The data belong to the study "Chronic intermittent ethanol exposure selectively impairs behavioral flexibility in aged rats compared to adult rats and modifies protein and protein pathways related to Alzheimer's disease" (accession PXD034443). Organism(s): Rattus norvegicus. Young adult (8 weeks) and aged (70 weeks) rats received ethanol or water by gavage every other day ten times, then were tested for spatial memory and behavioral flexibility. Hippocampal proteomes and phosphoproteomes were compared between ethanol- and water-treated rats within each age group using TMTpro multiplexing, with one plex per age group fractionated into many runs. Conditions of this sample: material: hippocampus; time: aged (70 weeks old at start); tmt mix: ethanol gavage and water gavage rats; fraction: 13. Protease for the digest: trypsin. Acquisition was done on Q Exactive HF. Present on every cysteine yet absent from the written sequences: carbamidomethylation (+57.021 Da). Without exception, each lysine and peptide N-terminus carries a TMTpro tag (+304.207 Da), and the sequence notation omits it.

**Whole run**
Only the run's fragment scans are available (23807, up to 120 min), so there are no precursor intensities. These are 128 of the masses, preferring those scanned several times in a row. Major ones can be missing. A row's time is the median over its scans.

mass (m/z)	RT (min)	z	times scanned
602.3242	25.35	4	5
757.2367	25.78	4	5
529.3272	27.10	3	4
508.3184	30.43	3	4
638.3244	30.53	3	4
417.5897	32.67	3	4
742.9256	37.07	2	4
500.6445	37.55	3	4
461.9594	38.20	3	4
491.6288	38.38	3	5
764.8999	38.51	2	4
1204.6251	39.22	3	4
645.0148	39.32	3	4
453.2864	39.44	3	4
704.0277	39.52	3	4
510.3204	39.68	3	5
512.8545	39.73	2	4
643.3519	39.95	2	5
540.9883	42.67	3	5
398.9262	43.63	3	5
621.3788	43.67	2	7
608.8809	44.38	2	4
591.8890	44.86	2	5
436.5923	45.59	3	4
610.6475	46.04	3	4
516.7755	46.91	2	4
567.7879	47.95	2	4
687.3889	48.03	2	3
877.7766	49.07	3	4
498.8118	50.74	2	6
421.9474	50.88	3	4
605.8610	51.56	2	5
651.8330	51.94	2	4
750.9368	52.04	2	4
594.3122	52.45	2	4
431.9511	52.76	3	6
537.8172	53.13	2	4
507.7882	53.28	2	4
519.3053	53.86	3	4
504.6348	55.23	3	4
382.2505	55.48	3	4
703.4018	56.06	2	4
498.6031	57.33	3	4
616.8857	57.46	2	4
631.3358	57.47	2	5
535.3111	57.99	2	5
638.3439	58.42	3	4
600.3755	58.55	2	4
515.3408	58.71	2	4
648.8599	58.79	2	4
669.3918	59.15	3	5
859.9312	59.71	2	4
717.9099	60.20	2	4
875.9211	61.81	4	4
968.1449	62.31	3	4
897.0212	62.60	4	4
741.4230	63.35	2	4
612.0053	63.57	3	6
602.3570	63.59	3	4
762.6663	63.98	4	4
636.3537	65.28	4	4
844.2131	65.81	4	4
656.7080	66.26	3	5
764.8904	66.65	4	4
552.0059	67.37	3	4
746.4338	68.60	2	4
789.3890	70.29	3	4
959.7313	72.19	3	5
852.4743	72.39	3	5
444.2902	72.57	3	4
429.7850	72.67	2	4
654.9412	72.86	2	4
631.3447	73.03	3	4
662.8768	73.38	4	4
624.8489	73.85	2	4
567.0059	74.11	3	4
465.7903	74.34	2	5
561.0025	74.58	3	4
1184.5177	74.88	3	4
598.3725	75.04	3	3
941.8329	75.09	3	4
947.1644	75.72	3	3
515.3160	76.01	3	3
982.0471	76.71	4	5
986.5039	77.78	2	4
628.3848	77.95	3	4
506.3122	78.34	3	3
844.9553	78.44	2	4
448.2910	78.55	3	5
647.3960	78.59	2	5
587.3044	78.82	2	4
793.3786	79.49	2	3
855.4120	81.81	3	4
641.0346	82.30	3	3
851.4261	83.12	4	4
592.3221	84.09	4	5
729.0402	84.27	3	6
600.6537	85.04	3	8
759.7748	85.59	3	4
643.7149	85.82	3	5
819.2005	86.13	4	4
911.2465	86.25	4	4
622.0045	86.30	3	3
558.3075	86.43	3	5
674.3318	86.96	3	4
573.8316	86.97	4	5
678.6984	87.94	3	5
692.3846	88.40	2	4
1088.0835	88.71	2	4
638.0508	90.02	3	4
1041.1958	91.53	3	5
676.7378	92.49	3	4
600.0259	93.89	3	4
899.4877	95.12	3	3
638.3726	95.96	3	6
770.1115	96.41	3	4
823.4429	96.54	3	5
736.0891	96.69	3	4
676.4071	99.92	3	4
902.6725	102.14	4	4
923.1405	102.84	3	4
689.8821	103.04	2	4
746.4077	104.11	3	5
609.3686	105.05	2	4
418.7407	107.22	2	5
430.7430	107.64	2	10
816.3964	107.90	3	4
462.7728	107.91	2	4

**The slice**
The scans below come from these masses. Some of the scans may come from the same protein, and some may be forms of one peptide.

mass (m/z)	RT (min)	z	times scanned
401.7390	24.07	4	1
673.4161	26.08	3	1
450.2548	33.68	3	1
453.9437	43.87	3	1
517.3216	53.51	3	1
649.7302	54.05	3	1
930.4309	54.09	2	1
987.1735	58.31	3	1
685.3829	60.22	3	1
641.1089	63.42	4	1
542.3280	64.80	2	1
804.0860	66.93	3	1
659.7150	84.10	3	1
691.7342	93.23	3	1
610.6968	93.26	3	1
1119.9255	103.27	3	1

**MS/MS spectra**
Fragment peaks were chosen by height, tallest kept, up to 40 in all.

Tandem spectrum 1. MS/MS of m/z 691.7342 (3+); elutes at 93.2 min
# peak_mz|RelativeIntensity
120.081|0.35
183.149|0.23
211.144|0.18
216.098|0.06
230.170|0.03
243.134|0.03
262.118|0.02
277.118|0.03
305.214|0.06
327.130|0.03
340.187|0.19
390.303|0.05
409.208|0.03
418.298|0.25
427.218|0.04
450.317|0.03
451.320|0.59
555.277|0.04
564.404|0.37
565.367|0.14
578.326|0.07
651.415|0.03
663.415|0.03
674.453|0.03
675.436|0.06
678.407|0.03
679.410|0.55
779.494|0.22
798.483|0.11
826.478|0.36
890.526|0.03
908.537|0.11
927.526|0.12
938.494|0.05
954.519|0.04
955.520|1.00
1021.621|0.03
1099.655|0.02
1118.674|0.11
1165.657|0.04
Assigned peaks: 451.320 [y1]; 564.404 [y2]; 779.494 [y4]; 908.537 [y5]; 1021.621 [y6]; 1118.674 [y7]; 418.298 [b1]; 565.367 [b2]; 679.410 [b3]; 826.478 [b4]; 955.520 [b5]; 1165.657 [b7]; 674.453 [y3-H2O]; 675.436 [y3-NH3]; 890.526 [y5-H2O]; 938.494 [b5-NH3]; 390.303 [a1]; 651.415 [a3]; 798.483 [a4]; 927.526 [a5]; 183.149 [int PL-CO]; 211.144 [int PL]; 216.098 [int SQ]; 243.134 [int LE]; 262.118 [int FN]; 277.118 [int FE]; 340.187 [int EPL]; 427.218 [int PLES]; 555.277 [int PLESQ]; 120.081 [immonium F]; 305.214 [whole tag]
Suggested sequence: IFNFEPLESQIK [0.99]
From: Ubiquitin-like modifier activating enzyme 6 (Uba6, A0ABK0LTY5)

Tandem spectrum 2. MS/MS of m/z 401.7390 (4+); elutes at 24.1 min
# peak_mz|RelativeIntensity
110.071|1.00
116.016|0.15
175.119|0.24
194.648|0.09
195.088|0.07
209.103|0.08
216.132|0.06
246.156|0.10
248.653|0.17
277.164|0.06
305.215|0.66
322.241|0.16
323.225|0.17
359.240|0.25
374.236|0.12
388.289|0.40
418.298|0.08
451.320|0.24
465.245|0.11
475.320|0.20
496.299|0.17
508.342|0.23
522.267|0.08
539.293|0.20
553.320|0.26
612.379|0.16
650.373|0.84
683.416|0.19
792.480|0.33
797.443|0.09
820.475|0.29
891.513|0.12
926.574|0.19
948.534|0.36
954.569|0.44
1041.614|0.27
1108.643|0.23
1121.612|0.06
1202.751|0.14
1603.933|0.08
Assigned peaks: 175.119 [y1]; 246.156 [y2]; 359.240 [y3]; 496.299 [y4]; 248.653 [y4^2]; 553.320 [y5]; 277.164 [y5^2]; 650.373 [y6]; 465.245 [b1]; 522.267 [b2]; 954.569 [b3]; 1108.643 [b5]; 926.574 [a3]; 1603.933 [p]; 195.088 [int GH]; 110.071 [immonium H]; 305.215 [whole tag]
Suggested sequence: CGKPGHLAR [0.99]
From: CCHC-type zinc finger nucleic acid binding protein (Cnbp, P62634)

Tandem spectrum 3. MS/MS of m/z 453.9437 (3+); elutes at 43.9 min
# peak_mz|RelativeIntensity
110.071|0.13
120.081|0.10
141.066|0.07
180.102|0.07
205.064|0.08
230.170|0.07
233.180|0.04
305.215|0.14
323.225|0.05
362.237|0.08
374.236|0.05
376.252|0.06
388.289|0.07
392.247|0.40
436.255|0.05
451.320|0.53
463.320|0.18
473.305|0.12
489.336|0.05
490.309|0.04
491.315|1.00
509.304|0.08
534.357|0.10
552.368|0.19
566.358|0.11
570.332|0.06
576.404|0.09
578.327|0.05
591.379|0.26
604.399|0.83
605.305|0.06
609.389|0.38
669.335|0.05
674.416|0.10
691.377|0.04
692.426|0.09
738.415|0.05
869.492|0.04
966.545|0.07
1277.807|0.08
Assigned peaks: 451.320 [y1]; 552.368 [y2]; 609.389 [y3]; 392.247 [b1]; 491.315 [b2]; 604.399 [b3]; 534.357 [y2-H2O]; 591.379 [y3-H2O]; 692.426 [y4-CH4SO]; 738.415 [y4-H2O]; 473.305 [b2-H2O]; 463.320 [a2]; 576.404 [a3]; 205.064 [int M[Oxidation]G]; 305.215 [whole tag]
Suggested sequence: SVLM[Oxidation]GTK [0.99]
From: Perilipin 4 (Plin4, M0R7S5)

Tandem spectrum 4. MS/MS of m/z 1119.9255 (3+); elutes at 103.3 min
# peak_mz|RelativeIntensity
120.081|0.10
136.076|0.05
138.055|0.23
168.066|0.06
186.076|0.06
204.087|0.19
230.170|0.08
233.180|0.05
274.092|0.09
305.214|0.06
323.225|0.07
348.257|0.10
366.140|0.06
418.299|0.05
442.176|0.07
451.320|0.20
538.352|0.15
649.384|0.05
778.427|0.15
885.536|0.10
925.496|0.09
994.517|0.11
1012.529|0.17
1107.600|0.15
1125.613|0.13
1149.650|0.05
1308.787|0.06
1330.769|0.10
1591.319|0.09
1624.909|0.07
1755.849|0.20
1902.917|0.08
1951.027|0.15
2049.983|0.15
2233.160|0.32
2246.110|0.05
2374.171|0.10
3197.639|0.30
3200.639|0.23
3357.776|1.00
Assigned peaks: 451.320 [y1]; 538.352 [y2]; 885.536 [y5]; 1308.787 [y9]; 1951.027 [y14]; 2233.160 [y17]; 649.384 [b4]; 778.427 [b5]; 925.496 [b6]; 1012.529 [b7]; 1125.613 [b8]; 1755.849 [b14]; 1902.917 [b15]; 2049.983 [b16]; 2246.110 [b18]; 2374.171 [b19]; 994.517 [b7-H2O]; 1107.600 [b8-H2O]; 3357.776 [p]; 120.081 [immonium F]; 305.214 [whole tag]
Suggested sequence: SGSLEFSIPGQPNDFFPVQVSFISK + a sodium ion in place of a proton (+21.982 Da) (site open) [0.90]
From: Coatomer subunit delta (Arcn1, Q66H80)

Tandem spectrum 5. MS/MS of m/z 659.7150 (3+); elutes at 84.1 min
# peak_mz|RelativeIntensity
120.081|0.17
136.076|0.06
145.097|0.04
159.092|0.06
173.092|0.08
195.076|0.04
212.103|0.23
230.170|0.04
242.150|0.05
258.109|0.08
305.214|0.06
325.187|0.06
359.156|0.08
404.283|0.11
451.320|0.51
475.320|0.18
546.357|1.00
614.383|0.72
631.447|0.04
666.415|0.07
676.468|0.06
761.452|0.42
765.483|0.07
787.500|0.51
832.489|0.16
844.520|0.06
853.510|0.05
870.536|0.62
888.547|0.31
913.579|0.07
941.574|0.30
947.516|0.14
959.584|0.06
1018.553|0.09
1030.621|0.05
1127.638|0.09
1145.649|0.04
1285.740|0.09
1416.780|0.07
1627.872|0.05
Assigned peaks: 451.320 [y1]; 614.383 [y2]; 761.452 [y3]; 832.489 [y4]; 947.516 [y5]; 1018.553 [y6]; 404.283 [b1]; 475.320 [b2]; 546.357 [b3]; 787.500 [b5]; 888.547 [b6]; 959.584 [b7]; 1030.621 [b8]; 1145.649 [b9]; 870.536 [b6-H2O]; 941.574 [b7-H2O]; 1127.638 [b9-H2O]; 145.097 [int TA-CO]; 173.092 [int TA]; 242.150 [int LQ]; 258.109 [int AAD]; 359.156 [int TAAD]; 120.081 [immonium F]; 136.076 [immonium Y]; 305.214 [whole tag]
Suggested sequence: VAALQTAADAFYK [0.99]
From: Vacuolar protein sorting-associated protein 16 homolog (Vps16, A6HQ90)

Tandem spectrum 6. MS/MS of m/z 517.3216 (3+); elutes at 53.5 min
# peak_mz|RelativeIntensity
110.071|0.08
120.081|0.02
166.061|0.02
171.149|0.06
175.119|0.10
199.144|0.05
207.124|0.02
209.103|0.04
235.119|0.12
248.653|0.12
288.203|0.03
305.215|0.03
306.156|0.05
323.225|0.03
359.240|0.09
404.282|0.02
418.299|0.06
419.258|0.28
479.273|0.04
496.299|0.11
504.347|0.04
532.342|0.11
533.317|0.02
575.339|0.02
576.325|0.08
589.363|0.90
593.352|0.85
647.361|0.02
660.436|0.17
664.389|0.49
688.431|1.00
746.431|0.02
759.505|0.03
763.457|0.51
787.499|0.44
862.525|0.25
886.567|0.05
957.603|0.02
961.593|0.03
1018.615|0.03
Assigned peaks: 175.119 [y1]; 288.203 [y2]; 359.240 [y3]; 496.299 [y4]; 248.653 [y4^2]; 593.352 [y5]; 664.389 [y6]; 763.457 [y7]; 862.525 [y8]; 961.593 [y9]; 1018.615 [y10]; 419.258 [b1]; 532.342 [b2]; 589.363 [b3]; 688.431 [b4]; 787.499 [b5]; 886.567 [b6]; 957.603 [b7]; 479.273 [y4-NH3]; 576.325 [y5-NH3]; 647.361 [y6-NH3]; 746.431 [y7-NH3]; 504.347 [a2]; 660.436 [a4]; 759.505 [a5]; 171.149 [int VV-CO]; 199.144 [int VV]; 207.124 [int PH-CO]; 209.103 [int HA]; 235.119 [int PH]; 306.156 [int APH]; 110.071 [immonium H]; 305.215 [whole tag]
Suggested sequence: NLGVVVAPHALR [0.99]
From: Large ribosomal subunit protein bL9m (Mrpl9, Q641X9)

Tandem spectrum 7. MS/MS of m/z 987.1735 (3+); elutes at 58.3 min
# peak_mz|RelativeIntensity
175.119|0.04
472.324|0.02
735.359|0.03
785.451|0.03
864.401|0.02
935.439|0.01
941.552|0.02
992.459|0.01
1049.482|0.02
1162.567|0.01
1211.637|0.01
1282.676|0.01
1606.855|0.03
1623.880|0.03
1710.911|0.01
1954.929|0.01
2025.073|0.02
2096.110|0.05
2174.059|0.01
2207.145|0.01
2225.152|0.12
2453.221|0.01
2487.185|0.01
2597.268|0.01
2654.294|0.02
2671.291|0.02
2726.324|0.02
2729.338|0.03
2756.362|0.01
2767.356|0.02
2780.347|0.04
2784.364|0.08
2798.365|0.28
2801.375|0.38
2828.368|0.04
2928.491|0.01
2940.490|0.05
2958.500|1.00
Assigned peaks: 175.119 [y1]; 472.324 [y4]; 785.451 [y7]; 941.552 [y8]; 1623.880 [y16]; 1710.911 [y17]; 2025.073 [y21]; 2096.110 [y22]; 2225.152 [y23]; 735.359 [b6]; 864.401 [b7]; 935.439 [b8]; 992.459 [b9]; 1049.482 [b10]; 1162.567 [b11]; 1211.637 [y11-NH3]; 1282.676 [y12-NH3]; 1606.855 [y16-NH3]; 2207.145 [y23-H2O]; 2654.294 [b27-H2O]
Suggested sequence: GGSGGDEAGGISSPGGIASAERPSEALLR [0.90]
From: A-kinase anchoring protein 17A (Akap17a, F1MAF2)

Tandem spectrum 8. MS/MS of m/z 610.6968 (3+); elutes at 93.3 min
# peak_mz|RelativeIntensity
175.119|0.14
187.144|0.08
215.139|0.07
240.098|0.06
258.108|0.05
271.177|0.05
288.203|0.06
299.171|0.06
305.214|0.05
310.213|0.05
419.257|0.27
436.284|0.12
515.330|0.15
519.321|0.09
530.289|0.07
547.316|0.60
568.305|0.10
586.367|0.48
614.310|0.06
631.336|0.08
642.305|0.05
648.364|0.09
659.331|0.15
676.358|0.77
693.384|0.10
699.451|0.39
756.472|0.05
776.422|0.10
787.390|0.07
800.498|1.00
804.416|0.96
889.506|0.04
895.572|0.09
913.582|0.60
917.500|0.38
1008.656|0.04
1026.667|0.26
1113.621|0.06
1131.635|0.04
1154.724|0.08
Assigned peaks: 175.119 [y1]; 288.203 [y2]; 515.330 [y4]; 586.367 [y5]; 699.451 [y6]; 800.498 [y7]; 913.582 [y8]; 1026.667 [y9]; 1154.724 [y10]; 419.257 [b1]; 547.316 [b2]; 676.358 [b3]; 804.416 [b4]; 917.500 [b5]; 1131.635 [b7]; 271.177 [y2-NH3]; 895.572 [y8-H2O]; 1008.656 [y9-H2O]; 530.289 [b2-NH3]; 659.331 [b3-NH3]; 787.390 [b4-NH3]; 1113.621 [b7-H2O]; 519.321 [a2]; 648.364 [a3]; 776.422 [a4]; 889.506 [a5]; 187.144 [int LT-CO]; 215.139 [int LT]; 240.098 [int QE-H2O]; 258.108 [int QE]; 299.171 [int LAN]; 305.214 [whole tag]
Suggested sequence: NQEQLLTLANILR [0.99]
From: Heme-binding protein 2 (Hebp2, A6JPA3)

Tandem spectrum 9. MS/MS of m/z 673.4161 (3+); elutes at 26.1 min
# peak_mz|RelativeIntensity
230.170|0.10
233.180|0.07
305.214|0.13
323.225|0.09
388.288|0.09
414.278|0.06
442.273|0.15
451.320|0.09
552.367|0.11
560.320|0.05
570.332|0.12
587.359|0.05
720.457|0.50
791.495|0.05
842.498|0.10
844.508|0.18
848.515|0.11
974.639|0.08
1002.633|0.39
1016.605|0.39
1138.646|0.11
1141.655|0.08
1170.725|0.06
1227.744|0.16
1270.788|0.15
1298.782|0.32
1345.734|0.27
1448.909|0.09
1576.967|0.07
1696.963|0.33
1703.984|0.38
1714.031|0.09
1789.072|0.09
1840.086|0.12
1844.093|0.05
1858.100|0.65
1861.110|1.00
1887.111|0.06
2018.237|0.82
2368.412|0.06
Assigned peaks: 451.320 [y1]; 552.367 [y2]; 720.457 [y4]; 791.495 [y5]; 848.515 [y6]; 1016.605 [y8]; 1448.909 [y9]; 1576.967 [y10]; 442.273 [b1]; 570.332 [b2]; 1002.633 [b3]; 1170.725 [b5]; 1227.744 [b6]; 1298.782 [b7]; 414.278 [a1]; 974.639 [a3]; 1270.788 [a7]; 2018.237 [p]; 305.214 [whole tag]
Suggested sequence: HQKPAGAPATK [0.99]
From: Signal recognition particle subunit SRP72 (Srp72, A0A8I5ZUX3)

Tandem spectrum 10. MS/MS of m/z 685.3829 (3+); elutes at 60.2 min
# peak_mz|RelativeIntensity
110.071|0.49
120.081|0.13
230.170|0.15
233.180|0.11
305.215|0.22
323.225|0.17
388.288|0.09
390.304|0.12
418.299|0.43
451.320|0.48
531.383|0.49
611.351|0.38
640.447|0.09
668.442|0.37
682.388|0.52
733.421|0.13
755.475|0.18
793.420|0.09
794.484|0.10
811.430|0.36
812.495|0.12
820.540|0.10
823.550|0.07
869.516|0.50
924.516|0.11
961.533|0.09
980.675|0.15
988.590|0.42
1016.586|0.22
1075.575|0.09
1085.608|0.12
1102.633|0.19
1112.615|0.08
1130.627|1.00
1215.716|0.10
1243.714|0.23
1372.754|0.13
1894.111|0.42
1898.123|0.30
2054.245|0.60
Assigned peaks: 451.320 [y1]; 611.351 [y2]; 682.388 [y3]; 811.430 [y4]; 924.516 [y5]; 418.299 [b1]; 531.383 [b2]; 668.442 [b3]; 755.475 [b4]; 812.495 [b5]; 869.516 [b6]; 1016.586 [b7]; 1130.627 [b8]; 1243.714 [b9]; 1372.754 [b10]; 793.420 [y4-H2O]; 794.484 [b5-H2O]; 1112.615 [b8-H2O]; 390.304 [a1]; 640.447 [a3]; 988.590 [a7]; 1102.633 [a8]; 1215.716 [a9]; 110.071 [immonium H]; 120.081 [immonium F]; 305.215 [whole tag]
Suggested sequence: IIHSGGFNLEACK [0.99]
From: Guanine nucleotide-binding protein G(z) subunit alpha (Gnaz, P19627)

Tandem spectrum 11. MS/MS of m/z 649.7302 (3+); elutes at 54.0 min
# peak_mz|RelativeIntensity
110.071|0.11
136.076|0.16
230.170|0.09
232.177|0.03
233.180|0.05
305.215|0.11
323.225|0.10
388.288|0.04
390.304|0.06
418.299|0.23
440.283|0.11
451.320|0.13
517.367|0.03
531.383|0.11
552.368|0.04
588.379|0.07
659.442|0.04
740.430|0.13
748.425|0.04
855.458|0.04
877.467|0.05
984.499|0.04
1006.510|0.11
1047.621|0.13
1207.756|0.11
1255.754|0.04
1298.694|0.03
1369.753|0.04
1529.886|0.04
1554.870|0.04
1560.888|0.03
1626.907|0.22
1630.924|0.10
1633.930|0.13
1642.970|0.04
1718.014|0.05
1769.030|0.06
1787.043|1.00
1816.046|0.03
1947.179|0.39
Assigned peaks: 451.320 [y1]; 552.368 [y2]; 740.430 [y4]; 855.458 [y5]; 984.499 [y6]; 1529.886 [y8]; 418.299 [b1]; 531.383 [b2]; 1207.756 [b5]; 390.304 [a1]; 1947.179 [p]; 305.215 [whole tag]
Suggested sequence: LLKEDGMTK [0.99]
From: Zinc finger FYVE domain-containing protein (Zfyve9, A6JYW0)

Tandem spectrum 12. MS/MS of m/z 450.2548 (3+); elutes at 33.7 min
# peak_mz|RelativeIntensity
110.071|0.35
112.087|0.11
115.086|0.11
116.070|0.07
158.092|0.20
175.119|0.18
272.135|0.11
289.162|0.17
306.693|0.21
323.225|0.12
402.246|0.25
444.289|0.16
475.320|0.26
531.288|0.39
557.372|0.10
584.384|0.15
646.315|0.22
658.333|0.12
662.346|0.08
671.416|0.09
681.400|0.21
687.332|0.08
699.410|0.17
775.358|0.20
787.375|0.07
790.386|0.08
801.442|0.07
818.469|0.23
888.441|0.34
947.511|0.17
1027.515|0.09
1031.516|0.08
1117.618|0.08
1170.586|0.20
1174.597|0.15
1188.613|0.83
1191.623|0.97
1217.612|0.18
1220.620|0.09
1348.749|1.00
Assigned peaks: 175.119 [y1]; 289.162 [y3]; 402.246 [y4]; 531.288 [y5]; 646.315 [y6]; 775.358 [y7]; 888.441 [y8]; 818.469 [b4]; 947.511 [b5]; 1117.618 [b7]; 158.092 [y1-NH3]; 272.135 [y3-NH3]; 557.372 [b2-NH3]; 801.442 [b4-NH3]; 1348.749 [p]; 112.087 [immonium R-NH3]
Suggested sequence: RLEDELGGR [0.99]
From: Vacuolar protein sorting-associated protein 16 homolog (Vps16, A6HQ90)

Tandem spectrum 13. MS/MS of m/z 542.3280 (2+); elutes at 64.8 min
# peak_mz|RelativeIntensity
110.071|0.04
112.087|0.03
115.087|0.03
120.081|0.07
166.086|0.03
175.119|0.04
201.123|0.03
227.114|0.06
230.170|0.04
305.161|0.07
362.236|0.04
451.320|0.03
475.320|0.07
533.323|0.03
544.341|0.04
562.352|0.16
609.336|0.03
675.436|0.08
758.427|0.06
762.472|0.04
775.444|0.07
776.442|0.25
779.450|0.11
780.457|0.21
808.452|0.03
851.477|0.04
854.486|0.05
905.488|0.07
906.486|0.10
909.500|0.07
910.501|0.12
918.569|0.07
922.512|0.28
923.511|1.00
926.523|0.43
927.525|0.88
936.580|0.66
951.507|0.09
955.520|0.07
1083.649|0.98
Assigned peaks: 166.086 [y1]; 609.336 [y5]; 362.236 [b1]; 475.320 [b2]; 562.352 [b3]; 675.436 [b4]; 762.472 [b5]; 918.569 [b6]; 305.161 [y2-NH3]; 544.341 [b3-H2O]; 533.323 [p-H2O^2]; 1083.649 [p]; 112.087 [immonium R-NH3]; 120.081 [immonium F]
Suggested sequence: GLSLSRF [0.85]
From: Myelin basic protein (Mbp, P02688)

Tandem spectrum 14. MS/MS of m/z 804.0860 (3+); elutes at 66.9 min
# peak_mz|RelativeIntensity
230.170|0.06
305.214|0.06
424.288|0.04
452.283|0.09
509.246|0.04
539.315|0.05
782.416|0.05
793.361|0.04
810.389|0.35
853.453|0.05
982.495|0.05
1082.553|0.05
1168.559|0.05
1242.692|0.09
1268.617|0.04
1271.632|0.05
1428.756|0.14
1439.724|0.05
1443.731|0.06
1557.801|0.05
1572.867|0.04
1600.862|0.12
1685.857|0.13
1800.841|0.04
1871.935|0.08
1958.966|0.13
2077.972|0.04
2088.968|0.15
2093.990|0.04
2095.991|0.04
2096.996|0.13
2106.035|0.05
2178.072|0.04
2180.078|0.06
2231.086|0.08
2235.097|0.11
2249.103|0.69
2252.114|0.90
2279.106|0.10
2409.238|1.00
Assigned peaks: 509.246 [y5]; 810.389 [y8]; 1242.692 [y9]; 1428.756 [y11]; 1557.801 [y12]; 1685.857 [y14]; 1871.935 [y15]; 1958.966 [y16]; 452.283 [b1]; 539.315 [b2]; 782.416 [b4]; 853.453 [b5]; 982.495 [b6]; 1168.559 [b8]; 1600.862 [b9]; 793.361 [y8-NH3]; 424.288 [a1]; 1572.867 [a9]; 305.214 [whole tag]
Suggested sequence: FSWGAEGQ[Deamidated]KPGFGYGGR [0.98]
From: Myelin basic protein (Mbp, P02688)

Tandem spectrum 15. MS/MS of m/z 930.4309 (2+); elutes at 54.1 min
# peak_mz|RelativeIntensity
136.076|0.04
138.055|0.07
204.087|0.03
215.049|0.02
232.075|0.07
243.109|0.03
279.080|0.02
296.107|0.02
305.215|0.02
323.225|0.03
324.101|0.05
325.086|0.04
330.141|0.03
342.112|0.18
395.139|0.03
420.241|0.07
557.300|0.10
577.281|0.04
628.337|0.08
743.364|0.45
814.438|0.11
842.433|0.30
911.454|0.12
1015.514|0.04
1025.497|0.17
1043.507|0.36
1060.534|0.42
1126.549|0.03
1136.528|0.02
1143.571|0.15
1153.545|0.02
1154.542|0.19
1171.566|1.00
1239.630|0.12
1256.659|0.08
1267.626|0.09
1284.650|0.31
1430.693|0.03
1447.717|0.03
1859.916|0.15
Assigned peaks: 342.112 [y2]; 420.241 [b1]; 557.300 [b2]; 628.337 [b3]; 743.364 [b4]; 842.433 [b5]; 1043.507 [b7]; 1171.566 [b8]; 1284.650 [b9]; 1447.717 [b10]; 324.101 [y2-H2O]; 395.139 [y3-H2O]; 911.454 [b6-H2O]; 1025.497 [b7-H2O]; 1154.542 [b8-NH3]; 577.281 [b8-H2O^2]; 1267.626 [b9-NH3]; 1430.693 [b10-NH3]; 814.438 [a5]; 1015.514 [a7]; 1143.571 [a8]; 1256.659 [a9]; 232.075 [int AC]; 243.109 [int NQ]; 330.141 [int SNQ]; 136.076 [immonium Y]; 305.215 [whole tag]
Suggested sequence: DHADVSNQLYACY [0.99]
From: V-type proton ATPase subunit B, brain isoform (Atp6v1b2, P62815)

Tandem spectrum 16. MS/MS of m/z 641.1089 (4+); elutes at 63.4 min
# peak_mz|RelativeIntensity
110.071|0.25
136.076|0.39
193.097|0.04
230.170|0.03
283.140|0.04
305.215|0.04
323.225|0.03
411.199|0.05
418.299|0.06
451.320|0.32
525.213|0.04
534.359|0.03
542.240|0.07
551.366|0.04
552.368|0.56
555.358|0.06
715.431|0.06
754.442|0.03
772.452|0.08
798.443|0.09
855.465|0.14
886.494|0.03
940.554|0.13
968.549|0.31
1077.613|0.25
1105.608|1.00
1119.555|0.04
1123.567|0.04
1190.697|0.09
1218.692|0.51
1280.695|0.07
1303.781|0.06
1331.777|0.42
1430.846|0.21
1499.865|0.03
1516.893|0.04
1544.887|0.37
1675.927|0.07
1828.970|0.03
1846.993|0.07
Assigned peaks: 451.320 [y1]; 552.368 [y2]; 715.431 [y3]; 772.452 [y4]; 886.494 [y5]; 418.299 [b1]; 555.358 [b2]; 798.443 [b4]; 855.465 [b5]; 968.549 [b6]; 1105.608 [b7]; 1218.692 [b8]; 1331.777 [b9]; 1430.846 [b10]; 1544.887 [b11]; 1675.927 [b12]; 1846.993 [b14]; 534.359 [y2-H2O]; 754.442 [y4-H2O]; 1828.970 [b14-H2O]; 940.554 [a6]; 1077.613 [a7]; 1190.697 [a8]; 1303.781 [a9]; 1516.893 [a11]; 110.071 [immonium H]; 136.076 [immonium Y]; 305.215 [whole tag]
Suggested sequence: IHQDGIHILVNMNGYTK [0.99]
From: UDP-N-acetylglucosamine--peptide N-acetylglucosaminyltransferase 110 kDa subunit (Ogt, P56558)

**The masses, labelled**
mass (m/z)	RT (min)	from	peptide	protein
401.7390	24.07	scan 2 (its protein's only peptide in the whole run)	CGKPGHLAR	Cnbp (rests on one peptide)
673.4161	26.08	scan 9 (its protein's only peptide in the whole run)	HQKPAGAPATK	Srp72 (rests on one peptide)
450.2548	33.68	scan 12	RLEDELGGR	Vps16
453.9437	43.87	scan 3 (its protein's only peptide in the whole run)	SVLM[Oxidation]GTK	Plin4 (rests on one peptide)
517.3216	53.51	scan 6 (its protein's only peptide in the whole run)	NLGVVVAPHALR	Mrpl9 (rests on one peptide)
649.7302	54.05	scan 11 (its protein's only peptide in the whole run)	LLKEDGMTK	Zfyve9 (rests on one peptide)
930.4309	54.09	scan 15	DHADVSNQLYACY	Atp6v1b2
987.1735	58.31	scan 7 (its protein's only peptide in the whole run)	GGSGGDEAGGISSPGGIASAERPSEALLR	Akap17a (rests on one peptide)
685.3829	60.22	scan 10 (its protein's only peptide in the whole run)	IIHSGGFNLEACK	Gnaz (rests on one peptide)
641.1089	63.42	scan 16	IHQDGIHILVNMNGYTK	Ogt
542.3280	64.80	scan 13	GLSLSRF	Mbp
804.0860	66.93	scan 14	FSWGAEGQ[Deamidated]KPGFGYGGR	Mbp
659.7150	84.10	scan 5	VAALQTAADAFYK	Vps16
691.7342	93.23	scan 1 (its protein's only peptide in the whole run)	IFNFEPLESQIK	Uba6 (rests on one peptide)
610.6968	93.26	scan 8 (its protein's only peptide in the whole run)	NQEQLLTLANILR	Hebp2 (rests on one peptide)
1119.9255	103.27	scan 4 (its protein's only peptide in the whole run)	SGSLEFSIPGQPNDFFPVQVSFISK + a sodium ion in place of a proton (+21.982 Da) (site open)	Arcn1 (rests on one peptide)

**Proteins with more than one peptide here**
- Scans 5 and 12: 2 peptides of Vacuolar protein sorting-associated protein 16 homolog (Vps16, A6HQ90). These scans cover residues 648-660 and 682-690 of its 839 residues.
- Scans 13 and 14: 2 peptides of Myelin basic protein (Mbp, P02688). These scans cover residues 132-154 of its 195 residues.